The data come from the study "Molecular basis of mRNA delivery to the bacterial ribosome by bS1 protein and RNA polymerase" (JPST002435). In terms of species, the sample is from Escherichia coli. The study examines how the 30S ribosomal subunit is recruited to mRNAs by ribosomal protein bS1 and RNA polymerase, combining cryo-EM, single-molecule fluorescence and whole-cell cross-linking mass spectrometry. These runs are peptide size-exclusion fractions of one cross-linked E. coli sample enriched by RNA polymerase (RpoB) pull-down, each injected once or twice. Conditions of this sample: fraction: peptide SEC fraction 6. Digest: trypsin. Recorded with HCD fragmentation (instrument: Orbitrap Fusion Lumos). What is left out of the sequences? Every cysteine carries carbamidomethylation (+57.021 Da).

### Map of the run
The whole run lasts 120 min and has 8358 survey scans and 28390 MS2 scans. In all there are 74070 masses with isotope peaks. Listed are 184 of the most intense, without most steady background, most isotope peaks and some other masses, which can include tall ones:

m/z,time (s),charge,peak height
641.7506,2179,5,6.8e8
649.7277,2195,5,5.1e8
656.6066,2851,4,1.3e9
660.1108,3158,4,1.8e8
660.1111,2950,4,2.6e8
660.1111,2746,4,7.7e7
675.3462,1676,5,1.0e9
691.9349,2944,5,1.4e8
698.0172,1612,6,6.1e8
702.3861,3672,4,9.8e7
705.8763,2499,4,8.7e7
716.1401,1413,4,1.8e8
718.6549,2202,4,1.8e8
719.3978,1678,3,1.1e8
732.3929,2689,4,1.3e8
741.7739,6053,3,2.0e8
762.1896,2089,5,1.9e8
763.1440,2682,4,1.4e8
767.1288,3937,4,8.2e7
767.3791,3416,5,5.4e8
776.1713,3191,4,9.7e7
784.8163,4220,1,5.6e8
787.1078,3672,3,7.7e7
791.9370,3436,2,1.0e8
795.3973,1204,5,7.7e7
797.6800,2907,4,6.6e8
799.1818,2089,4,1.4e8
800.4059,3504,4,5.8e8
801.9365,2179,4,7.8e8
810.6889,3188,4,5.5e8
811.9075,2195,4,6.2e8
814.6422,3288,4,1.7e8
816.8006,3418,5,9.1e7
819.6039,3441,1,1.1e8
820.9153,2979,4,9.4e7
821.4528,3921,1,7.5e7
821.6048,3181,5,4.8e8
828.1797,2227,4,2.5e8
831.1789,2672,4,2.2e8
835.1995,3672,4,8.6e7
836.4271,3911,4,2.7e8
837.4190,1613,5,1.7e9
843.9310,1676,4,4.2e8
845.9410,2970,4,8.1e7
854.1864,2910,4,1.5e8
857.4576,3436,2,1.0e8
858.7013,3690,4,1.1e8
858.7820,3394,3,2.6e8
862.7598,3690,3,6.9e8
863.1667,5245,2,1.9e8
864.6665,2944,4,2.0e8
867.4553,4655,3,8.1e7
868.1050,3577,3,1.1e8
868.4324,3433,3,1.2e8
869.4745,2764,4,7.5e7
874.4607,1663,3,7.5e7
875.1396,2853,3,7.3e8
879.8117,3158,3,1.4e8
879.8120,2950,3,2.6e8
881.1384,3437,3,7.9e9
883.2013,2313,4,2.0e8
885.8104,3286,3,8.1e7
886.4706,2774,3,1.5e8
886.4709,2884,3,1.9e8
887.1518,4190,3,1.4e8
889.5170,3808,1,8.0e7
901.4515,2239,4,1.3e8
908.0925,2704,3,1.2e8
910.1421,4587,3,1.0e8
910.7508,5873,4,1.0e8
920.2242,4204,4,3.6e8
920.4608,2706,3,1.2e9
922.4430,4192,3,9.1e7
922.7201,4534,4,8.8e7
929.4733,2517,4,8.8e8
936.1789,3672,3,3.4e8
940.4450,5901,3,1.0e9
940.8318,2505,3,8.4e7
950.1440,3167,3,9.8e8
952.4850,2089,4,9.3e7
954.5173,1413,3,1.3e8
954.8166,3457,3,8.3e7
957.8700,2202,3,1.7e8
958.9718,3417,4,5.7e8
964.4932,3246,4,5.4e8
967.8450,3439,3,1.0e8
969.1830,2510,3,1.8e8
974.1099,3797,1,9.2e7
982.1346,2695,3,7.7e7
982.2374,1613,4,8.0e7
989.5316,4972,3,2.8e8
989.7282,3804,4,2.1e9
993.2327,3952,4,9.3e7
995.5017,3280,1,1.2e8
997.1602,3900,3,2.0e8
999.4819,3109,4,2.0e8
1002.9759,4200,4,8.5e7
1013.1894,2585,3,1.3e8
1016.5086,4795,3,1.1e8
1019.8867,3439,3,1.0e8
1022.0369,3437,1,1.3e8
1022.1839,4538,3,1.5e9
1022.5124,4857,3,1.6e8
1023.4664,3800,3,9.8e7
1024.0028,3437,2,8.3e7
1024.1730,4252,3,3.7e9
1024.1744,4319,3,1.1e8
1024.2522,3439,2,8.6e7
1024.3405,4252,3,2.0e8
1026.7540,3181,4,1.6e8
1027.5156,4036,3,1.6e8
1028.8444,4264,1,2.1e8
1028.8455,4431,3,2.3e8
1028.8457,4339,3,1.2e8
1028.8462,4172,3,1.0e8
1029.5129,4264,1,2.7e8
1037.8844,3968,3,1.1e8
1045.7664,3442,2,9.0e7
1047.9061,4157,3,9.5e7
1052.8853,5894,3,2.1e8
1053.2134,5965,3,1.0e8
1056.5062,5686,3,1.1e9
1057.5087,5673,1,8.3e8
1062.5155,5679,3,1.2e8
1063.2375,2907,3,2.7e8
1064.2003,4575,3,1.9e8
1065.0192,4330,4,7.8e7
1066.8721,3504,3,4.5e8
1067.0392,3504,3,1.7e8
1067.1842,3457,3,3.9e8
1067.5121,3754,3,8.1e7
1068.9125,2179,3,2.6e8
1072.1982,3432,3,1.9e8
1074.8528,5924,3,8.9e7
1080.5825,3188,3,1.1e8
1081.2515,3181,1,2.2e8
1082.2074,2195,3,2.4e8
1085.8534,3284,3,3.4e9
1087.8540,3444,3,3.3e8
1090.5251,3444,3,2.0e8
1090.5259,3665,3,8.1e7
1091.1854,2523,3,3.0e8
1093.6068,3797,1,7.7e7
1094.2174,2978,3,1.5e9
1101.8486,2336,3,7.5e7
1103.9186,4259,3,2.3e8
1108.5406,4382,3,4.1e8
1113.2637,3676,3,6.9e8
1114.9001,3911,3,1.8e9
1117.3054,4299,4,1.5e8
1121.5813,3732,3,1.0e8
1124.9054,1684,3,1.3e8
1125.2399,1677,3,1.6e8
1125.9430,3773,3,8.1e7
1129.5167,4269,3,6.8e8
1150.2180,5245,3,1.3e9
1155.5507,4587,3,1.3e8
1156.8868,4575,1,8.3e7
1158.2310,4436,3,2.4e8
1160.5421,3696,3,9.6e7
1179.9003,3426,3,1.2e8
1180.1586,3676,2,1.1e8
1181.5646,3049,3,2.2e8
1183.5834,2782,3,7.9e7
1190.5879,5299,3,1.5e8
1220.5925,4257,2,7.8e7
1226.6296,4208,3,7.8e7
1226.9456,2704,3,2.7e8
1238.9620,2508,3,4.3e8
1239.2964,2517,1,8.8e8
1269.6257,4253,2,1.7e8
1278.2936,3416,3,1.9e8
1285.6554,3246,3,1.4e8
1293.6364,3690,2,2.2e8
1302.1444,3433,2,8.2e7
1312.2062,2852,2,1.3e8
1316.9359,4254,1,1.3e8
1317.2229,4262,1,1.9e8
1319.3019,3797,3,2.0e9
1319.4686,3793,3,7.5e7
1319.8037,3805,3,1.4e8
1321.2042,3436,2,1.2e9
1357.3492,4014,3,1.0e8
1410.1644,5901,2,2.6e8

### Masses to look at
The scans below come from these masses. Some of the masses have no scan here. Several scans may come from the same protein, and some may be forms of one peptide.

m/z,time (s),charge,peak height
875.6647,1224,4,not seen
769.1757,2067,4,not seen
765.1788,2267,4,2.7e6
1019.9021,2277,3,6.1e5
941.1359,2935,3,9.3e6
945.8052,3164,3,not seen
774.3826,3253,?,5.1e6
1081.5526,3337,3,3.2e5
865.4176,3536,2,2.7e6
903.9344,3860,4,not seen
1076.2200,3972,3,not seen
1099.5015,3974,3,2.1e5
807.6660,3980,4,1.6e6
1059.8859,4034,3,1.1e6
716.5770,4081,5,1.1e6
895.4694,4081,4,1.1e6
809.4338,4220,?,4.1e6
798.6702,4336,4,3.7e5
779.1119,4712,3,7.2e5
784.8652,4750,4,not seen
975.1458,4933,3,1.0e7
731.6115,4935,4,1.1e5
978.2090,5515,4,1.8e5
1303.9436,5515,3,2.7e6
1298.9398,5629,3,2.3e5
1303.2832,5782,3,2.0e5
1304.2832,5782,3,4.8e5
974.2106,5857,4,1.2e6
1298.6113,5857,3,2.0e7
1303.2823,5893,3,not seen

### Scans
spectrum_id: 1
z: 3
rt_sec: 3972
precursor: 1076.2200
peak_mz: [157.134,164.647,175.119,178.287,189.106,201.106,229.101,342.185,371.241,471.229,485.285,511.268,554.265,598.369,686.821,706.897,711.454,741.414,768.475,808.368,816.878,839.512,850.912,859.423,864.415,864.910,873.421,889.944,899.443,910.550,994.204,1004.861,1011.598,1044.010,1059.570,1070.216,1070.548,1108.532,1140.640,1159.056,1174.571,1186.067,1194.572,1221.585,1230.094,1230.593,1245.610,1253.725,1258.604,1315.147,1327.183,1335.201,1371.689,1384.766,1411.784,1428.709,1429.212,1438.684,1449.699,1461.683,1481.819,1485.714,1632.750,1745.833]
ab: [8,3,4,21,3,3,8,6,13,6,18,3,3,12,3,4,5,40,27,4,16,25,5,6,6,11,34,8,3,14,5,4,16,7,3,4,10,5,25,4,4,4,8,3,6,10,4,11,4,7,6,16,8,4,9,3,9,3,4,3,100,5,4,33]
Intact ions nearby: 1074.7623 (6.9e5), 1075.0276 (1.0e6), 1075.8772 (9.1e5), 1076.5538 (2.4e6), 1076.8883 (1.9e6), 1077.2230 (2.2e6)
Assignments: y(1) 175.12, int. PM-28 201.11, int. PM 229.10, int. LPM 342.19, y(3) 371.24, int. PMIE 471.23, y(4) 485.29, b(4) 511.27, y(5) 598.37, y(6) 711.45, y(14)(2+) 741.41, y(7) 768.48, b(14)-17(2+) 808.37, b(14)(2+) 816.88, y(8) 839.51, b(15)-18(2+) 864.42, b(15)-17(2+) 864.91, b(15)(2+) 873.42, b(7) 899.44, y(9) 910.55, y(10) 1011.60, b(18)(2+) 1044.01, prec-18(3+) 1070.22, prec-17(3+) 1070.55, b(19)(2+) 1108.53, y(11) 1140.64, b(20)(2+) 1159.06, b(9) 1174.57, b(21)-17(2+) 1186.07, b(21)(2+) 1194.57, b(22)-17(2+) 1221.59, b(22)(2+) 1230.09, b(22)(2+) iso1 1230.59, b(10) 1245.61, y(12) 1253.73, b(23)(2+) 1258.60, b(24)(2+) 1315.15, b(25)(2+) 1371.69, y(13) 1384.77, b(26)(2+) 1428.71, b(26)(2+) iso1 1429.21, b(12) 1461.68, y(14) 1481.82, b(14) 1632.75, b(15) 1745.83
Putative peptide: YPHLPYQFQASENGLPMIETAAGLLNPVR, firm

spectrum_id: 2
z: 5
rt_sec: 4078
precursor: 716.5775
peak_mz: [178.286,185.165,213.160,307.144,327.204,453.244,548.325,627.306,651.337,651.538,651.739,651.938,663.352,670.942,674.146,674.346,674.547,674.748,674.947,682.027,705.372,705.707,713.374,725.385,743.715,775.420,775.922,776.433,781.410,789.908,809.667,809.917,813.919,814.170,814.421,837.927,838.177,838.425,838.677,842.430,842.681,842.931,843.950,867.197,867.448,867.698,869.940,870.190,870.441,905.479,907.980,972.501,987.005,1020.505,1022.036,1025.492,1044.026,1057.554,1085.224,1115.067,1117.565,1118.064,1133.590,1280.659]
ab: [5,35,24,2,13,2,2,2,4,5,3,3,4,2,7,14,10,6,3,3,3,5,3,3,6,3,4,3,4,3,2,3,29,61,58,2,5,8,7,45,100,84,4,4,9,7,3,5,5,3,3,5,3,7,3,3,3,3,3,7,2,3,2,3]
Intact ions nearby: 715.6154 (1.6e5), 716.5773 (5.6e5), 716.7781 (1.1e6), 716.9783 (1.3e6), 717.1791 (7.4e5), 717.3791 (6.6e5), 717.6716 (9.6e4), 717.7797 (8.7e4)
Assignments: a(2) 185.17, b(2) 213.16, y(2) 307.14, b(3) 327.20, y(7)(2+) 453.24, y(4) 548.33, y(28)(5+) 651.34, y(28)(5+) iso1 651.54, y(28)(5+) iso2 651.74, y(28)(5+) iso3 651.94, y(5) 663.35, y(29)(5+) 674.15, y(29)(5+) iso1 674.35, y(29)(5+) iso2 674.55, y(29)(5+) iso3 674.75, y(18)(3+) 705.37, y(18)(3+) iso1 705.71, int. PEELKQ 725.39, y(19)(3+) 743.72, y(13)(2+) 775.42, y(13)(2+) iso1 775.92, y(6) 776.43, y(20)(3+) 781.41, b(15)-17(2+) 809.92, y(14)(2+) 843.95, y(7) 905.48, y(15)(2+) 907.98, y(16)(2+) 972.50, y(8) 1020.51, y(17)(2+) 1022.04, b(19)(2+) 1044.03, y(18)(2+) 1057.55, y(19)(2+) 1115.07, y(9) 1133.59, y(10) 1280.66
Putative peptide: LVNPEELKQDAIDAVEQHGIVFIDEIDKICK, firm

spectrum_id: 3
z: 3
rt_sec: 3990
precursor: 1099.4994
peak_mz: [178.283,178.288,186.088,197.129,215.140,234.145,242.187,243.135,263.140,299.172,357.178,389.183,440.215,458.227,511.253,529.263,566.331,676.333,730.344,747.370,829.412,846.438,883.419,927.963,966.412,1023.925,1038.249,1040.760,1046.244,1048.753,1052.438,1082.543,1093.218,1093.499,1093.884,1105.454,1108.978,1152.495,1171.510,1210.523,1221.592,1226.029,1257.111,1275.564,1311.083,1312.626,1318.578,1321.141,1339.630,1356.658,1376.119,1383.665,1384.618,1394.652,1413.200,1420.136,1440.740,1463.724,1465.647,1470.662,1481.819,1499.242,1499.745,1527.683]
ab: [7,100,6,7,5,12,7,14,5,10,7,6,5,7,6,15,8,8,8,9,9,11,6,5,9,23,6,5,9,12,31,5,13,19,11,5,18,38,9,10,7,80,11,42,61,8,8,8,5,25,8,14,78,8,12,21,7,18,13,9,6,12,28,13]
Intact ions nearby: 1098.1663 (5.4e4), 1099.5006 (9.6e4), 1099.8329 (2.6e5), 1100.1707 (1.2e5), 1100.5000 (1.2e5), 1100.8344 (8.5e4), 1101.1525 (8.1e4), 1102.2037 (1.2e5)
Assignments: a(2) 215.14, y(2) 234.15, b(2) 243.14, b(3) 357.18, b(4)-18 440.22, b(4) 458.23, b(5)-18 511.25, b(5) 529.26, b(6) 676.33, b(7)-17 730.34, b(7) 747.37, b(8)-17 829.41, b(8) 846.44, y(8) 883.42, y(16)(2+) 966.41, y(17)(2+) 1023.93, y(18)(2+) 1052.44, prec-18(3+) 1093.50, y(19)(2+) 1108.98, y(20)(2+) 1152.50, y(10) 1171.51, y(21)(2+) 1226.03, y(22)(2+) 1275.56, y(23)(2+) 1311.08, y(11) 1318.58, y(24)(2+) 1384.62, y(25)(2+) 1420.14, y(12) 1465.65, y(26)(2+) 1470.66, y(27)(2+) 1527.68
Putative peptide: LENTAFAVFSLGDSSYEFFCQSGKDFDSK, firm

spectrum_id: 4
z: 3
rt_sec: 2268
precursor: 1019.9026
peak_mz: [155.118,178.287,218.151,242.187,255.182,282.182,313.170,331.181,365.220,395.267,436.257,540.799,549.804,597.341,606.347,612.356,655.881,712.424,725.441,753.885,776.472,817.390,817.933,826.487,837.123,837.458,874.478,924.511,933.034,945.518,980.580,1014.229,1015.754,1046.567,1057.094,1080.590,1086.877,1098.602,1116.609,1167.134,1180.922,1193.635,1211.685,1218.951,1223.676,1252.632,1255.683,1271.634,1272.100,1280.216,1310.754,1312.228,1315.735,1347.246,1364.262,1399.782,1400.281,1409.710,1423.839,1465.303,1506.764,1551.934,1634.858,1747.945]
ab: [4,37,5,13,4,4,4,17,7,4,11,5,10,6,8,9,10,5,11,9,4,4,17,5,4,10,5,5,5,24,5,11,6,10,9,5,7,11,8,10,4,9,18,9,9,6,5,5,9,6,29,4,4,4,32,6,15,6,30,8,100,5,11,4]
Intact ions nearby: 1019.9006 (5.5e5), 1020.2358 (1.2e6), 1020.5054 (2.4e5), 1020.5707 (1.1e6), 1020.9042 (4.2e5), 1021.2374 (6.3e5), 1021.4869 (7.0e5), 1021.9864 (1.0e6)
Assignments: y(2) 218.15, int. IK 242.19, int. PAL 282.18, b(3)-18 313.17, b(3) 331.18, y(3) 365.22, int. PALL 395.27, y(4) 436.26, b(11)-18(2+) 540.80, b(11)(2+) 549.80, b(12)-18(2+) 597.34, b(12)(2+) 606.35, b(6) 612.36, b(13)(2+) 655.88, b(14)(2+) 712.42, b(7) 725.44, y(14)(2+) 753.89, b(15)(2+) 776.47, y(15)(2+) 817.93, b(8) 826.49, y(16)(2+) 874.48, b(18)(2+) 933.03, y(9) 945.52, prec-17(3+) 1014.23, y(10) 1046.57, b(20)(2+) 1057.09, b(11)-18 1080.59, b(11) 1098.60, y(21)(2+) 1116.61, y(22)(2+) 1167.13, y(11) 1193.64, b(12) 1211.69, y(23)(2+) 1223.68, y(24)(2+) 1280.22, b(13) 1310.75, y(25)(2+) 1315.74, b(26)(2+) 1347.25, y(26)(2+) 1364.26, y(27)(2+) 1399.78, y(27)(2+) iso1 1400.28, y(13) 1409.71, b(14) 1423.84, y(28)(2+) 1465.30, y(14) 1506.76, b(15) 1551.93, y(15) 1634.86, y(16) 1747.95
Putative peptide: KMAPALLTGNTIVIKPSEFTPNNAIAFAK, firm

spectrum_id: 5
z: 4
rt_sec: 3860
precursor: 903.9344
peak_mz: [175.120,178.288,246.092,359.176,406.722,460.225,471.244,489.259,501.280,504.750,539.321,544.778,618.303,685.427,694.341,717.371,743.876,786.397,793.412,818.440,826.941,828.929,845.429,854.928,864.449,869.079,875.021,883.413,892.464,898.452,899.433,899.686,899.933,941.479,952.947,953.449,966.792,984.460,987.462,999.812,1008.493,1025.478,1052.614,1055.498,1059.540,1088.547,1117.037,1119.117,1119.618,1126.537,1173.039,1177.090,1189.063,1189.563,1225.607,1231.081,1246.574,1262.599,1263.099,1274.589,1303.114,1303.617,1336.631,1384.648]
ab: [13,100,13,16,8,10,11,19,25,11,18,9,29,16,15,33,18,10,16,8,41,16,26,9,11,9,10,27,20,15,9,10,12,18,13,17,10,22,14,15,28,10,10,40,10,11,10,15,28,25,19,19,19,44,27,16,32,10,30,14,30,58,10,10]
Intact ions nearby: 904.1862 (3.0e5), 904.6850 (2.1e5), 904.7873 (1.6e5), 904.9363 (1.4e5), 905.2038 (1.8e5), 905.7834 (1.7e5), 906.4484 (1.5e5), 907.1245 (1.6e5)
Assignments: y(1) 175.12, y(3) 489.26, y(7)(2+) 504.75, y(4) 618.30, y(5) 717.37, y(6) 845.43, b(23)(3+) 869.08, prec-18(4+) 899.43, prec-18(4+) iso1 899.69, prec-18(4+) iso2 899.93, y(7) 1008.49, b(21)(2+) 1173.04, b(22)(2+) 1246.57, b(23)(2+) 1303.11, b(23)(2+) iso1 1303.62, b(24)(2+) 1384.65
Putative peptide: AADEAPGKNWLFFGNPHFTEDFLYQVEWQR, good

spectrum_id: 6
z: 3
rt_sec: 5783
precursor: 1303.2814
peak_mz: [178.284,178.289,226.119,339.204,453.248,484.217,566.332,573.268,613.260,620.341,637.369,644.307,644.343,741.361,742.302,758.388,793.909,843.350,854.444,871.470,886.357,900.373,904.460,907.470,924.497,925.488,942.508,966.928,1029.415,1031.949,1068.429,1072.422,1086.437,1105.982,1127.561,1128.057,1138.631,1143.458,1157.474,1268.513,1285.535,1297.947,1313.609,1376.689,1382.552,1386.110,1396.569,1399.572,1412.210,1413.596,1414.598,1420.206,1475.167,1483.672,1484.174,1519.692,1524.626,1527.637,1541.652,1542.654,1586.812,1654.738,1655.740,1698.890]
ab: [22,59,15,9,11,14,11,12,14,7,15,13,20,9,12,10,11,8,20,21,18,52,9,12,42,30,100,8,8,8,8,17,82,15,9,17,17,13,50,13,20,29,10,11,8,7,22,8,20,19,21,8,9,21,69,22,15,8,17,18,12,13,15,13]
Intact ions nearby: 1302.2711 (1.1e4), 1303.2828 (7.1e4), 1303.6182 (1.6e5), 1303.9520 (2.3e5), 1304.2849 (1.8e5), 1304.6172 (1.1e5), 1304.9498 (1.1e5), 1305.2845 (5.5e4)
Assignments: no ion series assigned
Putative peptide: unknown

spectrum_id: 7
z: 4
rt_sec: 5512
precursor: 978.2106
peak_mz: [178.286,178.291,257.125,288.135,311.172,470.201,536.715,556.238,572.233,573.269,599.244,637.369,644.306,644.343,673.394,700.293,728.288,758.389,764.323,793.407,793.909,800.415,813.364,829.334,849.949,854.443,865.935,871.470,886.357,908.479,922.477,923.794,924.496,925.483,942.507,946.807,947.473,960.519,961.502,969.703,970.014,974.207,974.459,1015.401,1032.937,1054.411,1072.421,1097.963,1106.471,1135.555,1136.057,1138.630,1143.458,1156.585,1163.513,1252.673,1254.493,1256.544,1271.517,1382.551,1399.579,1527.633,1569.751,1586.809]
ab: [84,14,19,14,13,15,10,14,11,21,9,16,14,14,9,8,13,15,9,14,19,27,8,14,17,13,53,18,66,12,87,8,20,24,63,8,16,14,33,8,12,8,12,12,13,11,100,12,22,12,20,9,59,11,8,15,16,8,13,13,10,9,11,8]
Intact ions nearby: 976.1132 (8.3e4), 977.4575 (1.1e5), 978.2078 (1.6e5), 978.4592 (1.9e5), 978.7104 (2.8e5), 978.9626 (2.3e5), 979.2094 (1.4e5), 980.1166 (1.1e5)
Assignments: int. QQ 257.13, b(3)-18 288.14, int. PVN 311.17, y(4) 470.20, y(10)(2+) 536.72, y(11)(2+) 572.23, int. PVNFD 573.27, y(5) 599.24, int. PQLNLA 637.37, int. PVNFDA 644.31, b(6) 644.34, y(13)(2+) 700.29, y(6) 728.29, b(7) 758.39, y(14)(2+) 764.32, y(7) 829.33, b(8)-17 854.44, b(8) 871.47, y(8) 886.36, b(9)-18 924.50, b(9)-17 925.48, b(9) 942.51, y(9) 1015.40, y(18)(2+) 1032.94, y(10)-18 1054.41, y(10) 1072.42, y(19)-17(2+) 1097.96, y(19)(2+) 1106.47, b(11) 1138.63, y(11) 1143.46, b(12) 1252.67, y(12)-17 1254.49, y(12) 1271.52, y(13)-17 1382.55, y(13) 1399.58, y(14) 1527.63
Putative peptide: GTFPQLNLAPVNFDALFM(ox)NYLQQQAGEGTEEHQDA, firm

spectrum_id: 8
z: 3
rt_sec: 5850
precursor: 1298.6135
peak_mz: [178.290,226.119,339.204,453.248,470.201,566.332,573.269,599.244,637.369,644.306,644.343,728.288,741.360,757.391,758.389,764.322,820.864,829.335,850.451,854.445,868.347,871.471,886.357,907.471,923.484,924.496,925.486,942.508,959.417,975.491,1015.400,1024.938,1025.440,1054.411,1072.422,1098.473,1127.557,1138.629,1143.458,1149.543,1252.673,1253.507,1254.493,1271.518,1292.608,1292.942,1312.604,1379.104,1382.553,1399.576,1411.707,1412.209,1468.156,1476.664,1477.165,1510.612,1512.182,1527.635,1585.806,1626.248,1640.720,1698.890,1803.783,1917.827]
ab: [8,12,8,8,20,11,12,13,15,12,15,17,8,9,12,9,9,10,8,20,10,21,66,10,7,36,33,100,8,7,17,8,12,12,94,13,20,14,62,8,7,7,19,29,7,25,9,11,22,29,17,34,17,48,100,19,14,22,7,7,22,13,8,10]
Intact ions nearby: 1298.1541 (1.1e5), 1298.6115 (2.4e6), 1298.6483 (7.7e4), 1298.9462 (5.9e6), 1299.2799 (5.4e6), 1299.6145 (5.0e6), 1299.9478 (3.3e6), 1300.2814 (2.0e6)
Compared with scan 7, this peptide measures about 15.99 Da lighter. The peaks in common include that scan's y(8), y(9), y(10), y(11), y(12), y(13), y(14) and y(14)(2+). Shifted by that mass, divided by the ion's charge: that scan's y(18)(2+) to 1024.94, y(19)(2+) to 1098.47.
Assignments: int. PQ 226.12, int. PQL 339.20, int. PQLN 453.25, y(4) 470.20, int. PQLNL 566.33, int. PVNFD 573.27, y(5) 599.24, int. PQLNLA 637.37, int. PVNFDA 644.31, b(6) 644.34, y(6) 728.29, b(7)-17 741.36, b(7) 758.39, y(14)(2+) 764.32, y(15)(2+) 820.86, y(7) 829.34, b(8)-17 854.45, y(8)-18 868.35, b(8) 871.47, y(8) 886.36, b(9)-18 924.50, b(9)-17 925.49, b(9) 942.51, y(17)(2+) 959.42, y(9) 1015.40, y(18)(2+) 1024.94, y(18)(2+) iso1 1025.44, y(10)-18 1054.41, y(10) 1072.42, y(19)(2+) 1098.47, b(11) 1138.63, y(11) 1143.46, b(12) 1252.67, y(12)-18 1253.51, y(12)-17 1254.49, y(12) 1271.52, prec-18(3+) 1292.61, prec-17(3+) 1292.94, y(13)-17 1382.55, y(13) 1399.58, y(26)-17(2+) 1468.16, y(26)(2+) 1476.66, y(26)(2+) iso1 1477.17, y(14)-17 1510.61, y(27)(2+) 1512.18, y(14) 1527.64, b(15) 1585.81, y(15) 1640.72, b(16) 1698.89, y(16) 1803.78, y(17) 1917.83
Putative peptide: GTFPQLNLAPVNFDALFMNYLQQQAGEGTEEHQDA, firm

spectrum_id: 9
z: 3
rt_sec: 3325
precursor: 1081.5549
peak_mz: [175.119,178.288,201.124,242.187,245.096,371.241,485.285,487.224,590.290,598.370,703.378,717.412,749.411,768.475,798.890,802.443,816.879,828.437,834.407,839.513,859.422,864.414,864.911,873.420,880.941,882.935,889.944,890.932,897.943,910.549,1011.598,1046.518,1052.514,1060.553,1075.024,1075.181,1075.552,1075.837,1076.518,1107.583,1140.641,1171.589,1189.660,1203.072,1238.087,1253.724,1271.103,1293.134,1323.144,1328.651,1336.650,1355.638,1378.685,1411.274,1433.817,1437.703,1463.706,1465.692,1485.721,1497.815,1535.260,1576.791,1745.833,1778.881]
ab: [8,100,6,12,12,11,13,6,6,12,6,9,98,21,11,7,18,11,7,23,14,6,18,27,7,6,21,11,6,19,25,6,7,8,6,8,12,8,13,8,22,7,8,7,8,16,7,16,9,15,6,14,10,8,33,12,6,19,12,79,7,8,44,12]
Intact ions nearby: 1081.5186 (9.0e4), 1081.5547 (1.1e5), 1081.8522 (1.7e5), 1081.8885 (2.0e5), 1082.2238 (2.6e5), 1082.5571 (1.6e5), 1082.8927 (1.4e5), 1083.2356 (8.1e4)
Relative to scan 1, this peptide measures about 16.00 Da heavier. The peaks in common include scan 1's y(4), y(5), y(7), y(8), y(9), y(10), y(11) and y(12). Moved by the same mass, divided by the ion's charge: scan 1's b(22)(2+) to 1238.09, b(24)(2+) to 1323.14, y(14) to 1497.82, y(14)(2+) to 749.41.
Assignments: y(1) 175.12, int. PM(ox) 245.10, y(3) 371.24, y(4) 485.29, int. PM(ox)IE 487.22, y(5) 598.37, y(14)-64(2+) 717.41, y(14)(2+) 749.41, y(7) 768.48, b(14)(2+) 816.88, y(8) 839.51, b(15)-18(2+) 864.41, b(15)-17(2+) 864.91, b(15)(2+) 873.42, y(9) 910.55, y(10) 1011.60, b(8) 1046.52, prec-18(3+) 1075.55, y(11) 1140.64, b(22)(2+) 1238.09, y(12) 1253.72, b(24)(2+) 1323.14, y(14)-64 1433.82, y(14) 1497.82, b(15) 1745.83
Putative peptide: YPHLPYQFQASENGLPM(ox)IETAAGLLNPVR, good

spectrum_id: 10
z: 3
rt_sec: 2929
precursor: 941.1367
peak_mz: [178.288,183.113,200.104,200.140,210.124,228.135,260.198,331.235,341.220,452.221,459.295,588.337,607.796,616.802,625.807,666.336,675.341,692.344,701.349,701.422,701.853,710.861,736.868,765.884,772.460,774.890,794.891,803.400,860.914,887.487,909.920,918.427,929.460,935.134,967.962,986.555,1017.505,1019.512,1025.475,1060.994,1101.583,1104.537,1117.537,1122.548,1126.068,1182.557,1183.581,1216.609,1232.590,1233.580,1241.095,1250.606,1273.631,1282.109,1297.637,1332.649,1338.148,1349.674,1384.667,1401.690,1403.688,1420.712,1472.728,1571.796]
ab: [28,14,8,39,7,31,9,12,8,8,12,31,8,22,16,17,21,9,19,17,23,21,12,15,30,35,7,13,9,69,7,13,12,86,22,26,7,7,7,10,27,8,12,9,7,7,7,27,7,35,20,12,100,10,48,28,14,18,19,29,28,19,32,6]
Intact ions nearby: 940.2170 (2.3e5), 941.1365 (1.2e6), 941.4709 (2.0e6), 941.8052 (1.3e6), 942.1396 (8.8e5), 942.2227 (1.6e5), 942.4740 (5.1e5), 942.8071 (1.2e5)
Assignments: int. AQ 200.10, a(2) 200.14, b(2)-18 210.12, b(2) 228.14, y(2) 260.20, y(3) 331.24, b(3) 341.22, b(9)-18(2+) 452.22, y(4) 459.30, y(5) 588.34, b(12)-18(2+) 616.80, b(12)(2+) 625.81, b(13)-18(2+) 666.34, b(13)(2+) 675.34, y(13)-18(2+) 692.34, y(13)(2+) 701.35, y(6) 701.42, b(14)-18(2+) 701.85, b(14)(2+) 710.86, y(14)(2+) 736.87, b(15)-18(2+) 765.88, y(7) 772.46, b(15)(2+) 774.89, b(16)-17(2+) 794.89, b(16)(2+) 803.40, b(17)(2+) 860.91, y(8) 887.49, b(18)-17(2+) 909.92, b(18)(2+) 918.43, prec-18(3+) 935.13, b(19)(2+) 967.96, y(9) 986.56, b(10)-17 1017.51, y(19)(2+) 1019.51, b(20)(2+) 1025.48, b(21)(2+) 1060.99, y(10) 1101.58, b(11)-17 1104.54, b(22)(2+) 1117.54, y(22)(2+) 1126.07, y(23)(2+) 1183.58, y(11) 1216.61, b(12)-18 1232.59, b(12)-17 1233.58, y(24)(2+) 1241.10, b(12) 1250.61, y(12) 1273.63, y(25)(2+) 1297.64, b(13)-17 1332.65, b(26)(2+) 1338.15, b(13) 1349.67, y(13)-17 1384.67, y(13) 1401.69, b(14)-17 1403.69, b(14) 1420.71, y(14) 1472.73, y(15) 1571.80
Putative peptide: QVIDDAAAHLSEVAQGDDVDAIEQAIK, firm

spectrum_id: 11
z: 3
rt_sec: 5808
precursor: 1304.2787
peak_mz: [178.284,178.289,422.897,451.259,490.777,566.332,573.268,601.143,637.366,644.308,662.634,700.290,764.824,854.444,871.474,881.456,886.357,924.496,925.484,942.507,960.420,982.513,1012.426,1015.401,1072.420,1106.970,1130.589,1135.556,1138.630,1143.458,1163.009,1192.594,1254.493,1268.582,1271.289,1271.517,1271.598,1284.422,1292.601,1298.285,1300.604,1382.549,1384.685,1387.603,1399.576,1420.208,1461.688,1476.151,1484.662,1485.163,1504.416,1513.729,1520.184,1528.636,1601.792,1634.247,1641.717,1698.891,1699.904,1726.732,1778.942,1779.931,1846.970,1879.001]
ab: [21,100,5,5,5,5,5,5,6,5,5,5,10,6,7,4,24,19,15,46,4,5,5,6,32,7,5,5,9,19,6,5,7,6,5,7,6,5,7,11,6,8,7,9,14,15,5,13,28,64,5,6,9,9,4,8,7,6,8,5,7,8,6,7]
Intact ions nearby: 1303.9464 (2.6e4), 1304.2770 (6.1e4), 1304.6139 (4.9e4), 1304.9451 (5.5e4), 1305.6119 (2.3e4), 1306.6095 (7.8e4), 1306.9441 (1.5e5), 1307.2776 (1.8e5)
Assignments: int. PQLNL 566.33, int. PVNFD 573.27, int. PQLNLA 637.37, int. PVNFDA 644.31, y(13)(2+) 700.29, b(8)-17 854.44, b(8) 871.47, y(8) 886.36, b(9)-18 924.50, b(9)-17 925.48, b(9) 942.51, y(9) 1015.40, y(10) 1072.42, b(11) 1138.63, y(11) 1143.46, y(20)(2+) 1163.01, y(12)-17 1254.49, y(12) 1271.52, y(13)-17 1382.55, y(13) 1399.58, y(26)-17(2+) 1476.15, y(26)(2+) 1484.66, y(26)(2+) iso1 1485.16, y(27)(2+) 1520.18, b(16) 1698.89, b(16) iso1 1699.90
Putative peptide: GTFPQLNLAPVNFDALFM(ox)NYLQQQAGEGTEEHQDA isolated at M+1, fair; alternatively GTFPQLNLAPVNFDALFM(ox)NYLQ(deam)QQAGEGTEEHQDA, speculative
The 1 Da shift has two readings: isotope or deamidation.

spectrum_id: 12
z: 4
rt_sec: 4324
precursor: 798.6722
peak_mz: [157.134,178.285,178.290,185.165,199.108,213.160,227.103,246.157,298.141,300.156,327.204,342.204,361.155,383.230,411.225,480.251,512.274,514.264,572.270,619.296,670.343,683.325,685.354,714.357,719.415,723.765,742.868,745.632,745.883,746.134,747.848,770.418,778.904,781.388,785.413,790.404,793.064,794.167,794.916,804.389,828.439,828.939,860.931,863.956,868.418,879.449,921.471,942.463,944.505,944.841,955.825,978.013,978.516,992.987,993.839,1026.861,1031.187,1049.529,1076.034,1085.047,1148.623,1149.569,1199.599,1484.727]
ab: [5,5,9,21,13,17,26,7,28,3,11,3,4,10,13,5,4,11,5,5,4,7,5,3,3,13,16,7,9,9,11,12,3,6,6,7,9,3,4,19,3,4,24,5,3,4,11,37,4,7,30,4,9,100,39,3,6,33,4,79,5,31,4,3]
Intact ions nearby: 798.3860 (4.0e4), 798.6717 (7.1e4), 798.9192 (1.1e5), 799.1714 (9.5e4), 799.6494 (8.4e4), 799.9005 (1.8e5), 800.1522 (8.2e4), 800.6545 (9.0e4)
Assignments: a(2) 185.17, b(2) 213.16, int. DAI 300.16, b(3) 327.20, y(5) 619.30, y(26)(4+) 745.63, y(26)(4+) iso1 745.88, y(26)(4+) iso2 746.13, y(13)(2+) 778.90, prec-18(4+) 794.17, y(14)(2+) 828.44, y(14)(2+) iso1 828.94, y(15)(2+) 863.96, y(7) 879.45, y(16)(2+) 921.47, y(25)(3+) 955.83, y(17)(2+) 978.01, y(8) 978.52, y(26)(3+) 993.84, y(27)(3+) 1026.86, y(10) 1148.62
Putative peptide: LVNPEELKQDAIDAVE(me)QHGIVFIDEIDK, tentative

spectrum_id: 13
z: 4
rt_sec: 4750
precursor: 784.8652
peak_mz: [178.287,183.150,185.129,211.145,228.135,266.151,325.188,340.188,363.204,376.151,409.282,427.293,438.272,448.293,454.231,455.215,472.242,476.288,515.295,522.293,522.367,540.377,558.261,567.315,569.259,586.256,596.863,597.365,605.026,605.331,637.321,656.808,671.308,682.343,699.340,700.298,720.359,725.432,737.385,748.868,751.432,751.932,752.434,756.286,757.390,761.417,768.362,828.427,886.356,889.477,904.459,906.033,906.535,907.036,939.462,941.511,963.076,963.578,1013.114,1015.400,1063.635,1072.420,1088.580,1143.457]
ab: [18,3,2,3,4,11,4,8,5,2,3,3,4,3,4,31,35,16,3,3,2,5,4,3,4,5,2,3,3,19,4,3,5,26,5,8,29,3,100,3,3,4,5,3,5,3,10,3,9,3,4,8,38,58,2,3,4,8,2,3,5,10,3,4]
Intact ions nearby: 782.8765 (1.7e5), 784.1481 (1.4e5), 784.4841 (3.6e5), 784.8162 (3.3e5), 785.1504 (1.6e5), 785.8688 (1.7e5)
Relative to scan 8, this peptide measures about 757.39 Da lighter. Shared peaks include that scan's y(8), y(9), y(10) and y(11). Shifted by that mass: scan 8's b(15) to 828.43 (b(8) here), b(16) to 941.51 (b(9) here).
Assignments: b(2) 185.13, y(13)(2+) 700.30, b(7) 757.39, b(8) 828.43, y(8) 886.36, b(9) 941.51, y(9) 1015.40, y(10) 1072.42, b(10) 1088.58, y(11) 1143.46
Putative peptide: LAPVNFDALFMNYLQQQAGEGTEEHQDA, good

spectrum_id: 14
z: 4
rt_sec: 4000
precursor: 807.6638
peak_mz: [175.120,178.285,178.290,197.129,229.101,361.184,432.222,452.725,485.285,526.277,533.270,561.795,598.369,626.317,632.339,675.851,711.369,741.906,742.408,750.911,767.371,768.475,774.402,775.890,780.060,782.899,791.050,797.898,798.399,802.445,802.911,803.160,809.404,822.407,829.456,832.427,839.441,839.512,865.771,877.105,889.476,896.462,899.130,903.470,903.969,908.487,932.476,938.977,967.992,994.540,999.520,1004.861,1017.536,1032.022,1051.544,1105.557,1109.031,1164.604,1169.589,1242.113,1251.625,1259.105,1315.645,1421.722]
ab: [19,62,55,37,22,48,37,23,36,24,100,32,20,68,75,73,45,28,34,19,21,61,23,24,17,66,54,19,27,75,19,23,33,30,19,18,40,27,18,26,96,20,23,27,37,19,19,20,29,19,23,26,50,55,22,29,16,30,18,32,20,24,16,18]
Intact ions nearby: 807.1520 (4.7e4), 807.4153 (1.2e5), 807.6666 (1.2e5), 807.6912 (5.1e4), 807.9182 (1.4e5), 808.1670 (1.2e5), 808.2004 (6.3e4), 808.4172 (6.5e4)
Compared with scan 1, this peptide measures about 0.99 Da heavier. Shared peaks include that scan's y(1), y(4), y(5), y(7) and y(8). Moved by the same mass, divided by the ion's charge: scan 1's b(19)(2+) to 1109.03, b(23)(2+) to 1259.11, b(24)(2+) to 1315.65.
Assignments: y(1) 175.12, y(4) 485.29, y(5) 598.37, y(7) 768.48, prec-18(4+) 803.16, y(8) 839.51, b(19)(2+) 1109.03, b(23)(2+) 1259.11, b(24)(2+) 1315.65
Putative peptide: YPHLPYQFQASEN(deam)GLPMIETAAGLLNPVR, fair; alternatively YPHLPYQ(deam)FQASENGLPMIETAAGLLNPVR, speculative; alternatively YPHLPYQFQ(deam)ASENGLPMIETAAGLLNPVR, speculative
Same sequence; the site is what is uncertain.

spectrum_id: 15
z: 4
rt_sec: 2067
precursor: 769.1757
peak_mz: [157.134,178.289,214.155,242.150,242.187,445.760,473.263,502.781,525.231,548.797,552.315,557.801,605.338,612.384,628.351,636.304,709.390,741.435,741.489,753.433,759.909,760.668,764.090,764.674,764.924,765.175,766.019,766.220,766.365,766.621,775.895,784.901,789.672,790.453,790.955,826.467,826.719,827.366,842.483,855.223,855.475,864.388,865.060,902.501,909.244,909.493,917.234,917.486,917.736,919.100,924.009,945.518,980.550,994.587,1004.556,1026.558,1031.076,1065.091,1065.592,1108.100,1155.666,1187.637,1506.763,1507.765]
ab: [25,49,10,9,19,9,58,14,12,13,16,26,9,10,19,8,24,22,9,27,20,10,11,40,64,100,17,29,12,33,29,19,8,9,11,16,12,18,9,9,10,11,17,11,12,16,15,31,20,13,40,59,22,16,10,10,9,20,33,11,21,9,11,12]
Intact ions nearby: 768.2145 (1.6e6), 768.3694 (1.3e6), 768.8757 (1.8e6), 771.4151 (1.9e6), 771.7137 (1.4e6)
Relative to scan 4, the neutral mass is about 15.99 Da heavier. Shared peaks include scan 4's y(9) and y(14). Shifted by that mass, divided by the ion's charge: that scan's b(6) to 628.35, b(7) to 741.44, b(8) to 842.48, b(11)(2+) to 557.80, b(20)(2+) to 1065.09.
Assignments: y(9)(2+) 473.26, b(11)-18(2+) 548.80, b(11)(2+) 557.80, b(12)-18(2+) 605.34, b(6) 628.35, b(7) 741.44, prec-18(4+) 764.67, prec-17(4+) 764.92, prec-17(4+) iso1 765.18, b(8) 842.48, y(17)(2+) 924.01, y(9) 945.52, y(18)(2+) 980.55, y(19)(2+) 1031.08, b(20)(2+) 1065.09, b(20)(2+) iso1 1065.59, y(21)-17(2+) 1108.10, y(14) 1506.76, y(14) iso1 1507.77
Putative peptide: KM(ox)APALLTGNTIVIKPSEFTPNNAIAFAK, good

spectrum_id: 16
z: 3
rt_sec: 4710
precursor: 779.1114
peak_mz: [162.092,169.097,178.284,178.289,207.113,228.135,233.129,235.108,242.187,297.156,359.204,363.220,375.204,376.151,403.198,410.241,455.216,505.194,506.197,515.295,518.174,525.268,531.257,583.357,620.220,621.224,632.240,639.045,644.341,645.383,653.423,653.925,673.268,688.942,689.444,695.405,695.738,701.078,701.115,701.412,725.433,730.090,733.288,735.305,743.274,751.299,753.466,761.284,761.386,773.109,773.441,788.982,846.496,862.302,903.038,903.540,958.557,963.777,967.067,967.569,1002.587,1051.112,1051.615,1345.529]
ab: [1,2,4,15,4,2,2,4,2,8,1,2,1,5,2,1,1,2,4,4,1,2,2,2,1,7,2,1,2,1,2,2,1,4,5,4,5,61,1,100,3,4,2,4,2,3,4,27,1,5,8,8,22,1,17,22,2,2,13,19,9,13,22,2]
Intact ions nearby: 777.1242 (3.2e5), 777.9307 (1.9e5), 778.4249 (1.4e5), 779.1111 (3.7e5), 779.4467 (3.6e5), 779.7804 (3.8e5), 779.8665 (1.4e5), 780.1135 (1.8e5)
Assignments: a(2) 207.11, b(2) 235.11, int. PAQ 297.16, a(4) 375.20, b(4) 403.20, int. PAQL 410.24, int. PAQLD 525.27, b(5) 531.26, y(5) 583.36, b(6) 644.34, y(11)(2+) 653.42, y(11)(2+) iso1 653.93, y(12)(2+) 688.94, y(12)(2+) iso1 689.44, y(19)(3+) 701.08, y(19)(3+) iso1 701.41, y(20)(3+) 730.09, y(13)(2+) 753.47, prec-18(3+) 773.11, prec-17(3+) 773.44, y(14)(2+) 788.98, y(15)(2+) 846.50, y(16)(2+) 903.04, y(16)(2+) iso1 903.54, y(17)-17(2+) 958.56, y(17)(2+) 967.07, y(17)(2+) iso1 967.57, y(18)(2+) 1002.59, y(19)(2+) 1051.11, y(19)(2+) iso1 1051.62
Putative peptide: FSPAQLDAEALINLLRPLTPR, firm

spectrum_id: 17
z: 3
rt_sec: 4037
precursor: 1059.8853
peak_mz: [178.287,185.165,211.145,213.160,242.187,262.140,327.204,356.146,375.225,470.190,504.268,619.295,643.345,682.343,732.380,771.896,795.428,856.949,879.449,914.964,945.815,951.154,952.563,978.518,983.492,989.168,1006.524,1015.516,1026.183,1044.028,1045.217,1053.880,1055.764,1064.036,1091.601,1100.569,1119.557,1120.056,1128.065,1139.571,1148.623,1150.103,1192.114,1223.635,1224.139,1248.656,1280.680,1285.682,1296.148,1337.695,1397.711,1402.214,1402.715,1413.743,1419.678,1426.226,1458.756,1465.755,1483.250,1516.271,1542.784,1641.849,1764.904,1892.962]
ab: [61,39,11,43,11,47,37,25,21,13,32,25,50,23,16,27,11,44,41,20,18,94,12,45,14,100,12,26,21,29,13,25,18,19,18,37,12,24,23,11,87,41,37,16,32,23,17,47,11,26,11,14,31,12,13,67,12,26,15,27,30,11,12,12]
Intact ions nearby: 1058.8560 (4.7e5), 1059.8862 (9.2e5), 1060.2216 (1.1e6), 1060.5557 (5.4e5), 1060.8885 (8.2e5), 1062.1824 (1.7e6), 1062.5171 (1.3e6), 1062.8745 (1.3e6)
Relative to scan 2, the neutral mass is about 401.22 Da lighter. Shared peaks include that scan's b(2), b(3) and b(19)(2+). Moved by the same mass: that scan's y(5) to 262.14 (y(2) here), y(6) to 375.23 (y(3) here), y(7) to 504.27 (y(4) here), y(8) to 619.30 (y(5) here), y(9) to 732.38 (y(6) here).
Assignments: a(2) 185.17, b(2) 213.16, int. LK 242.19, y(2) 262.14, b(3) 327.20, int. PEE 356.15, y(3) 375.23, int. NPEE 470.19, y(4) 504.27, y(5) 619.30, y(11)(2+) 643.35, b(6) 682.34, y(6) 732.38, y(13)(2+) 771.90, b(7) 795.43, y(15)(2+) 856.95, y(7) 879.45, y(25)(3+) 951.15, y(8) 978.52, y(26)(3+) 989.17, y(18)(2+) 1006.52, b(18)(2+) 1015.52, b(19)(2+) 1044.03, prec-18(3+) 1053.88, y(19)(2+) 1064.04, y(9) 1091.60, b(20)(2+) 1100.57, y(20)-17(2+) 1119.56, y(20)-17(2+) iso1 1120.06, y(20)(2+) 1128.07, y(10) 1148.62, b(21)(2+) 1150.10, y(21)(2+) 1192.11, b(22)(2+) 1223.64, b(22)(2+) iso1 1224.14, y(22)(2+) 1248.66, y(11) 1285.68, b(24)(2+) 1337.70, b(25)(2+) 1402.21, b(25)(2+) iso1 1402.72, y(12) 1413.74, y(25)(2+) 1426.23, b(26)(2+) 1458.76, b(13) 1465.76, y(26)(2+) 1483.25, b(27)(2+) 1516.27, y(13) 1542.78, y(14) 1641.85, b(16) 1764.90, b(17) 1892.96
Putative peptide: LVNPEELKQDAIDAVEQHGIVFIDEIDK, firm

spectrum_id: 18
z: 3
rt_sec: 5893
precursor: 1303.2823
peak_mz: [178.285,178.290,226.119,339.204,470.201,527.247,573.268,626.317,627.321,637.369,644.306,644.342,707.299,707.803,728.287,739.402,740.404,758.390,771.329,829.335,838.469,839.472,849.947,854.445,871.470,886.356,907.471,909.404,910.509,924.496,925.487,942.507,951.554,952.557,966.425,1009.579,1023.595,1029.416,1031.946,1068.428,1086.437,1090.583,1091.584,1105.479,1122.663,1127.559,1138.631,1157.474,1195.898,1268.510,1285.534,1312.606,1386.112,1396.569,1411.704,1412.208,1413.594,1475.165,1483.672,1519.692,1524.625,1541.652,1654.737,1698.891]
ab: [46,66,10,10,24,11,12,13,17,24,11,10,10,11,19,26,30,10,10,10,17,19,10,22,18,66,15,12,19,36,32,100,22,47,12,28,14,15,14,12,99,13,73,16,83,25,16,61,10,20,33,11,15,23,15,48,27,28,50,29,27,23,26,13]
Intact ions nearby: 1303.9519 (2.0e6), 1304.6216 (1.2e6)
Against scan 8, the neutral mass is about 14.01 Da heavier. Recurring here: scan 8's b(8), b(9), b(11), b(16), y(4), y(6), y(7) and y(8). Moved by the same mass: scan 8's y(9) to 1029.42, y(10) to 1086.44, y(11) to 1157.47, y(12) to 1285.53, y(13) to 1413.59.
Assignments: int. PQ 226.12, int. PQL 339.20, y(4) 470.20, int. PVNFD 573.27, b(6)-17 627.32, int. PQLNLA 637.37, int. PVNFDA 644.31, b(6) 644.34, y(13)(2+) 707.30, y(13)(2+) iso1 707.80, y(6) 728.29, b(7) 758.39, y(14)(2+) 771.33, y(7) 829.34, b(8)-17 854.45, b(8) 871.47, y(8) 886.36, y(16)(2+) 909.40, b(9)-18 924.50, b(9)-17 925.49, b(9) 942.51, y(17)(2+) 966.43, y(9) 1029.42, y(18)(2+) 1031.95, y(10)-18 1068.43, y(10) 1086.44, y(19)(2+) 1105.48, b(11) 1138.63, y(11) 1157.47, y(12)-17 1268.51, y(12) 1285.53, y(13)-17 1396.57, y(13) 1413.59, y(26)-17(2+) 1475.17, y(26)(2+) 1483.67, y(14)-17 1524.63, y(14) 1541.65, y(15) 1654.74, b(16) 1698.89
Putative peptide: GTFPQLNLAPVNFDALFMNYLQQQAGE(me)GTEEHQDA, good

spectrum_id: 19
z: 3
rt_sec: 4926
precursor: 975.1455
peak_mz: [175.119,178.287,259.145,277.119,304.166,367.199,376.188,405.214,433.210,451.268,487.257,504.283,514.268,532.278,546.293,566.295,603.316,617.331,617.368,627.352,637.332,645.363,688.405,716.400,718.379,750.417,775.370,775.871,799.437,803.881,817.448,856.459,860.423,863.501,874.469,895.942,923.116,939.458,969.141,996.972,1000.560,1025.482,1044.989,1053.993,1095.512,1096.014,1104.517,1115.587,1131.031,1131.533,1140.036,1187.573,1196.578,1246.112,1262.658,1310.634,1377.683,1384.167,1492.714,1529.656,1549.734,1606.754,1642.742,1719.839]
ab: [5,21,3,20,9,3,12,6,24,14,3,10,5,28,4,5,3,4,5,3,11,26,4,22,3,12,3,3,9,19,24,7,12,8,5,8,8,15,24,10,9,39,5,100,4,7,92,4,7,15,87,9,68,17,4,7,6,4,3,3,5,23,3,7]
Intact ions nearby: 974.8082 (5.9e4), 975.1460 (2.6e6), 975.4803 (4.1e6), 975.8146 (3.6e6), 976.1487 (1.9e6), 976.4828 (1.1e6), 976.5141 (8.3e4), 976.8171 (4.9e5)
Assignments: y(1) 175.12, int. FE 277.12, b(3) 304.17, y(6)-17(2+) 367.20, int. VFE 376.19, a(4) 405.21, b(4) 433.21, y(3) 451.27, a(5) 504.28, b(5)-18 514.27, b(5) 532.28, y(4) 566.30, a(6) 617.37, b(6)-18 627.35, y(5) 637.33, b(6) 645.36, a(7) 688.41, b(7) 716.40, y(6) 750.42, y(13)(2+) 775.37, y(13)(2+) iso1 775.87, b(8)-18 799.44, y(14)(2+) 803.88, b(8) 817.45, b(9)-18 856.46, y(15)(2+) 860.42, y(7) 863.50, b(9) 874.47, y(16)(2+) 895.94, y(26)(3+) 923.12, y(17)(2+) 939.46, prec-18(3+) 969.14, y(18)(2+) 996.97, y(8) 1000.56, y(19)(2+) 1025.48, y(20)-18(2+) 1044.99, y(20)(2+) 1053.99, y(21)-18(2+) 1095.51, y(21)-17(2+) 1096.01, y(21)(2+) 1104.52, y(9) 1115.59, y(22)-18(2+) 1131.03, y(22)-17(2+) 1131.53, y(22)(2+) 1140.04, y(23)-18(2+) 1187.57, y(23)(2+) 1196.58, y(24)(2+) 1246.11, y(10) 1262.66, y(25)(2+) 1310.63, y(11) 1377.68, y(26)(2+) 1384.17, y(12) 1492.71, y(13) 1549.73, y(14) 1606.75, y(15) 1719.84
Putative peptide: GVFEVLATGGDSALGGDDFDHLLADYIR, firm

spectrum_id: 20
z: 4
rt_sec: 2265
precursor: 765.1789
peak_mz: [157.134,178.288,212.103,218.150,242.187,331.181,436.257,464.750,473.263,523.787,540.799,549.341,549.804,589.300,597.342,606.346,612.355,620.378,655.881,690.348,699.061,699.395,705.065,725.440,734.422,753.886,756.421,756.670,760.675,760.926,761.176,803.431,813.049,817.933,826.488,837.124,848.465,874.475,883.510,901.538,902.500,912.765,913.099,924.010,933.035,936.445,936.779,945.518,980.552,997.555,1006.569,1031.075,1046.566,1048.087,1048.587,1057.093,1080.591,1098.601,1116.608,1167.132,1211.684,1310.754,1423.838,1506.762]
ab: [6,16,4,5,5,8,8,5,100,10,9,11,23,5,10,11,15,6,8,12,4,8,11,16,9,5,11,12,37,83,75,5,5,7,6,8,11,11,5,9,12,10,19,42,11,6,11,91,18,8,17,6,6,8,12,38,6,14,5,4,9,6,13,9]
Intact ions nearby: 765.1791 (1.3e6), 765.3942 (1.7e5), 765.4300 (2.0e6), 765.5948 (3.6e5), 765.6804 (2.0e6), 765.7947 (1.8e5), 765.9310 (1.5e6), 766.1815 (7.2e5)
Same neutral mass as scan 4, at another charge and at about the same time. The peaks in common include that scan's y(9), y(10), y(14), y(14)(2+), y(15)(2+), y(16)(2+), y(21)(2+) and y(22)(2+).
Assignments: int. PN 212.10, y(2) 218.15, int. IK 242.19, b(3) 331.18, y(4) 436.26, y(9)-17(2+) 464.75, y(9)(2+) 473.26, y(10)(2+) 523.79, b(11)-18(2+) 540.80, y(5) 549.34, b(11)(2+) 549.80, b(12)-18(2+) 597.34, b(12)(2+) 606.35, b(6) 612.36, y(6) 620.38, b(13)(2+) 655.88, b(20)(3+) 705.07, b(7) 725.44, y(7) 734.42, y(14)(2+) 753.89, prec-18(4+) 760.68, prec-17(4+) 760.93, prec-17(4+) iso1 761.18, y(15)(2+) 817.93, b(8) 826.49, b(24)(3+) 837.12, y(8) 848.47, y(16)(2+) 874.48, b(9) 883.51, y(17)(2+) 924.01, b(18)(2+) 933.04, y(9) 945.52, y(18)(2+) 980.55, b(10) 997.56, b(19)(2+) 1006.57, y(19)(2+) 1031.08, y(10) 1046.57, b(20)-18(2+) 1048.09, b(20)-17(2+) 1048.59, b(20)(2+) 1057.09, b(11)-18 1080.59, b(11) 1098.60, y(21)(2+) 1116.61, y(22)(2+) 1167.13, b(12) 1211.68, b(13) 1310.75, b(14) 1423.84, y(14) 1506.76
Putative peptide: KMAPALLTGNTIVIKPSEFTPNNAIAFAK, firm

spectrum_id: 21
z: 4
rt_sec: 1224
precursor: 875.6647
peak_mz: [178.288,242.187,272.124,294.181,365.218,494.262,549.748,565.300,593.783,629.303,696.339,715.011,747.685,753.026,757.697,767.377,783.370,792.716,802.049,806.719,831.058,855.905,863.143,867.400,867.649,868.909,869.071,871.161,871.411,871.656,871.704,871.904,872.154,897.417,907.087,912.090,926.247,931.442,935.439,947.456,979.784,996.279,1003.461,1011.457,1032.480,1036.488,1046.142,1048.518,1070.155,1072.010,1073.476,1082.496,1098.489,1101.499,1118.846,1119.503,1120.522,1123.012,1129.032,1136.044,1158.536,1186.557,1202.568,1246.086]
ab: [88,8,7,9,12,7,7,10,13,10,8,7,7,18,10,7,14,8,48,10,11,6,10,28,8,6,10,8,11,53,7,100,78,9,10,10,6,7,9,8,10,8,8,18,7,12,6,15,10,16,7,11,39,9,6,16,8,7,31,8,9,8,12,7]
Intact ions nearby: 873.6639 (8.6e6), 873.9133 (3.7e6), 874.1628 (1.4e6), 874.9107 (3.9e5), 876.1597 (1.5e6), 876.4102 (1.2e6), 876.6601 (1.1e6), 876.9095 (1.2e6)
Assignments: prec-18(4+) 871.16, y(14)(2+) 871.41, y(22)-18(2+) 1246.09
Putative peptide: LGEPQYTDSLHSQGSASSM(ox)WMRHVGGHERSR, speculative

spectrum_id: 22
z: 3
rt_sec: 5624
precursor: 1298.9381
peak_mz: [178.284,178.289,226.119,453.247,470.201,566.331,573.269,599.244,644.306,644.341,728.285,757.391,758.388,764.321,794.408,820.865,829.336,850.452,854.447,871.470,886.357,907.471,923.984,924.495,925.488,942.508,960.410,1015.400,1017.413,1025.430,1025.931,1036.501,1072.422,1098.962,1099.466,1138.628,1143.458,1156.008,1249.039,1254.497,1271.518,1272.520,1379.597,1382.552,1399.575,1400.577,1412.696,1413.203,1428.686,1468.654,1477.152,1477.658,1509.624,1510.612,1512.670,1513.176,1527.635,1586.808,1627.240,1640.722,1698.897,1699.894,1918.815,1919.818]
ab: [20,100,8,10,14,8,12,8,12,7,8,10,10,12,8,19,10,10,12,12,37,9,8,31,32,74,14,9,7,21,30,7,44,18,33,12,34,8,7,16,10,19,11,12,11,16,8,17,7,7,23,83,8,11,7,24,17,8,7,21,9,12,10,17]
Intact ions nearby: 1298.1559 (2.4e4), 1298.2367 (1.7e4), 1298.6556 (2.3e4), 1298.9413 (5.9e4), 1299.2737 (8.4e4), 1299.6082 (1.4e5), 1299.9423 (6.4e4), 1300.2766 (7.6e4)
Compared with scan 8, the neutral mass is about 0.97 Da heavier. Shared peaks include scan 8's y(10), y(11), y(12), y(13), y(14), y(14)(2+), y(15) and y(15)(2+). Shifted by that mass, divided by the ion's charge: that scan's y(17) to 1918.82, y(18)(2+) to 1025.43, y(19)(2+) to 1098.96, y(26)(2+) to 1477.15, y(27)(2+) to 1512.67.
Assignments: int. PQ 226.12, int. PQLN 453.25, y(4) 470.20, int. PQLNL 566.33, int. PVNFD 573.27, y(5) 599.24, int. PVNFDA 644.31, b(6) 644.34, y(6) 728.29, b(7) 758.39, y(14)(2+) 764.32, y(15)(2+) 820.87, y(7) 829.34, b(8)-17 854.45, b(8) 871.47, y(8) 886.36, b(9)-18 924.50, b(9)-17 925.49, b(9) 942.51, y(9) 1015.40, y(18)(2+) 1025.43, y(18)(2+) iso1 1025.93, y(10) 1072.42, y(19)(2+) 1098.96, y(19)(2+) iso1 1099.47, b(11) 1138.63, y(11) 1143.46, y(12)-17 1254.50, y(12) 1271.52, y(13)-17 1382.55, y(13) 1399.58, y(13) iso1 1400.58, y(26)-17(2+) 1468.65, y(26)(2+) 1477.15, y(14)-18 1509.62, y(14)-17 1510.61, y(27)(2+) 1512.67, y(27)(2+) iso1 1513.18, y(14) 1527.64, y(15) 1640.72, b(16) 1698.90, b(16) iso1 1699.89, y(17) 1918.82, y(17) iso1 1919.82
Putative peptide: GTFPQLNLAPVNFDALFMN(deam)YLQQQAGEGTEEHQDA, good; alternatively GTFPQLNLAPVN(deam)FDALFMNYLQQQAGEGTEEHQDA, speculative
Same sequence; the site is what is uncertain.

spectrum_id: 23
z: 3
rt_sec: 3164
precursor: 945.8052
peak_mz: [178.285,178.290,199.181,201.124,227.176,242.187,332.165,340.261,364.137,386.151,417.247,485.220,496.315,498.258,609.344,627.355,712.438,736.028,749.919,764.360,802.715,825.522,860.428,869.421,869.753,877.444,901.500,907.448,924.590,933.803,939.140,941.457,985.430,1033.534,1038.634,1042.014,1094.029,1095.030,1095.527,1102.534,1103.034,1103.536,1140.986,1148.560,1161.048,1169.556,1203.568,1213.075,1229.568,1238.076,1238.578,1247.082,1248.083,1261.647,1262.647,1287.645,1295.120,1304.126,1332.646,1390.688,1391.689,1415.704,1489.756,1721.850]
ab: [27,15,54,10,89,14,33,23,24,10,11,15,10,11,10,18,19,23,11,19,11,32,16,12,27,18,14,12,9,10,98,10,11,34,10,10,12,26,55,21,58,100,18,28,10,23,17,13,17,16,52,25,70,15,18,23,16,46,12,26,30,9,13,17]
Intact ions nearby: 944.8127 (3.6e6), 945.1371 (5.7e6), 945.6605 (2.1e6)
Assignments: y(2)-18 242.19, y(8) 901.50, b(11)-18 1103.54, y(24)(2+) 1248.08, y(12) 1287.65, b(13)-17 1332.65, y(13) 1415.70
Putative peptide: QVIDDAAAHLSEVAQGDDVDAIE(me)QAIK, speculative; alternatively QVIDDAAAHLSEVAQGDDVD(me)AIEQAIK, speculative
Same sequence; the site is what is uncertain.

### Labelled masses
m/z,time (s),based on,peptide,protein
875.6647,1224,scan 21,LGEPQYTDSLHSQGSASSM(ox)WMRHVGGHERSR (only a guess),-
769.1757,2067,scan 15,KM(ox)APALLTGNTIVIKPSEFTPNNAIAFAK,aldA
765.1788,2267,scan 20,KMAPALLTGNTIVIKPSEFTPNNAIAFAK,aldA
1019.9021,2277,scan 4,KMAPALLTGNTIVIKPSEFTPNNAIAFAK,aldA
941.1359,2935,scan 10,QVIDDAAAHLSEVAQGDDVDAIEQAIK,hscA
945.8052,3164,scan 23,QVIDDAAAHLSEVAQGDDVDAIE(me)QAIK (only a guess),"hscA, if the peptide is right"
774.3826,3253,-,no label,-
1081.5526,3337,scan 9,YPHLPYQFQASENGLPM(ox)IETAAGLLNPVR,hscA
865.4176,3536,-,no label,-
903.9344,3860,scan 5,AADEAPGKNWLFFGNPHFTEDFLYQVEWQR,cysJ
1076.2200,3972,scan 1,YPHLPYQFQASENGLPMIETAAGLLNPVR,hscA
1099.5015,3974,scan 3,LENTAFAVFSLGDSSYEFFCQSGKDFDSK,cysJ
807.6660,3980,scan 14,YPHLPYQFQASEN(deam)GLPMIETAAGLLNPVR (uncertain),"hscA, if the peptide is right"
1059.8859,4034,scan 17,LVNPEELKQDAIDAVEQHGIVFIDEIDK,hslU
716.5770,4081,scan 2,LVNPEELKQDAIDAVEQHGIVFIDEIDKICK,hslU
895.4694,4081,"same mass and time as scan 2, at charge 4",LVNPEELKQDAIDAVEQHGIVFIDEIDKICK,hslU
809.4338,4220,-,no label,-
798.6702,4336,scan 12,LVNPEELKQDAIDAVE(me)QHGIVFIDEIDK (only a guess),"hslU, if the peptide is right"
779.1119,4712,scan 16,FSPAQLDAEALINLLRPLTPR,cysJ
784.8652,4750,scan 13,LAPVNFDALFMNYLQQQAGEGTEEHQDA,secB
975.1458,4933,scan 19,GVFEVLATGGDSALGGDDFDHLLADYIR,hscA
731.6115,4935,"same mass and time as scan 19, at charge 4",GVFEVLATGGDSALGGDDFDHLLADYIR,hscA
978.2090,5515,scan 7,GTFPQLNLAPVNFDALFM(ox)NYLQQQAGEGTEEHQDA,secB
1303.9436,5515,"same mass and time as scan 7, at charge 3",GTFPQLNLAPVNFDALFM(ox)NYLQQQAGEGTEEHQDA,secB
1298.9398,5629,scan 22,GTFPQLNLAPVNFDALFMN(deam)YLQQQAGEGTEEHQDA (site uncertain),secB
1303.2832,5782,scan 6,no label,-
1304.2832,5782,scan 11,GTFPQLNLAPVNFDALFM(ox)NYLQQQAGEGTEEHQDA isolated at M+1 (uncertain),secB
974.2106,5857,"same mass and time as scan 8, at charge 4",GTFPQLNLAPVNFDALFMNYLQQQAGEGTEEHQDA,secB
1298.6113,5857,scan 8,GTFPQLNLAPVNFDALFMNYLQQQAGEGTEEHQDA,secB
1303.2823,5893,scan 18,GTFPQLNLAPVNFDALFMNYLQQQAGE(me)GTEEHQDA,secB

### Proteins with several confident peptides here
- Scans 1, 9, 10 and 19: 3 peptides of Chaperone protein HscA (hscA, P0A6Z2). These scans cover residues 100-128, 223-250 and 560-586 of its 616 residues. Scans 14 and 23 may belong here too.
- Scans 2 and 17: 2 peptides of ATP-dependent protease ATPase subunit HslU (hslU, P0A6H6). These scans cover residues 233-263 of its 443 residues. Scan 12 may belong here too.
- Scans 3, 5 and 16: 3 peptides of Sulfite reductase [NADPH] flavoprotein alpha-component (cysJ, P38038). These scans cover residues 143-171, 366-386 and 475-504 of its 599 residues.
- Scans 7, 8, 11, 13, 18 and 22: 2 peptides of Protein-export protein SecB (secB, P0AG88). These scans cover residues 121-155 of its 155 residues.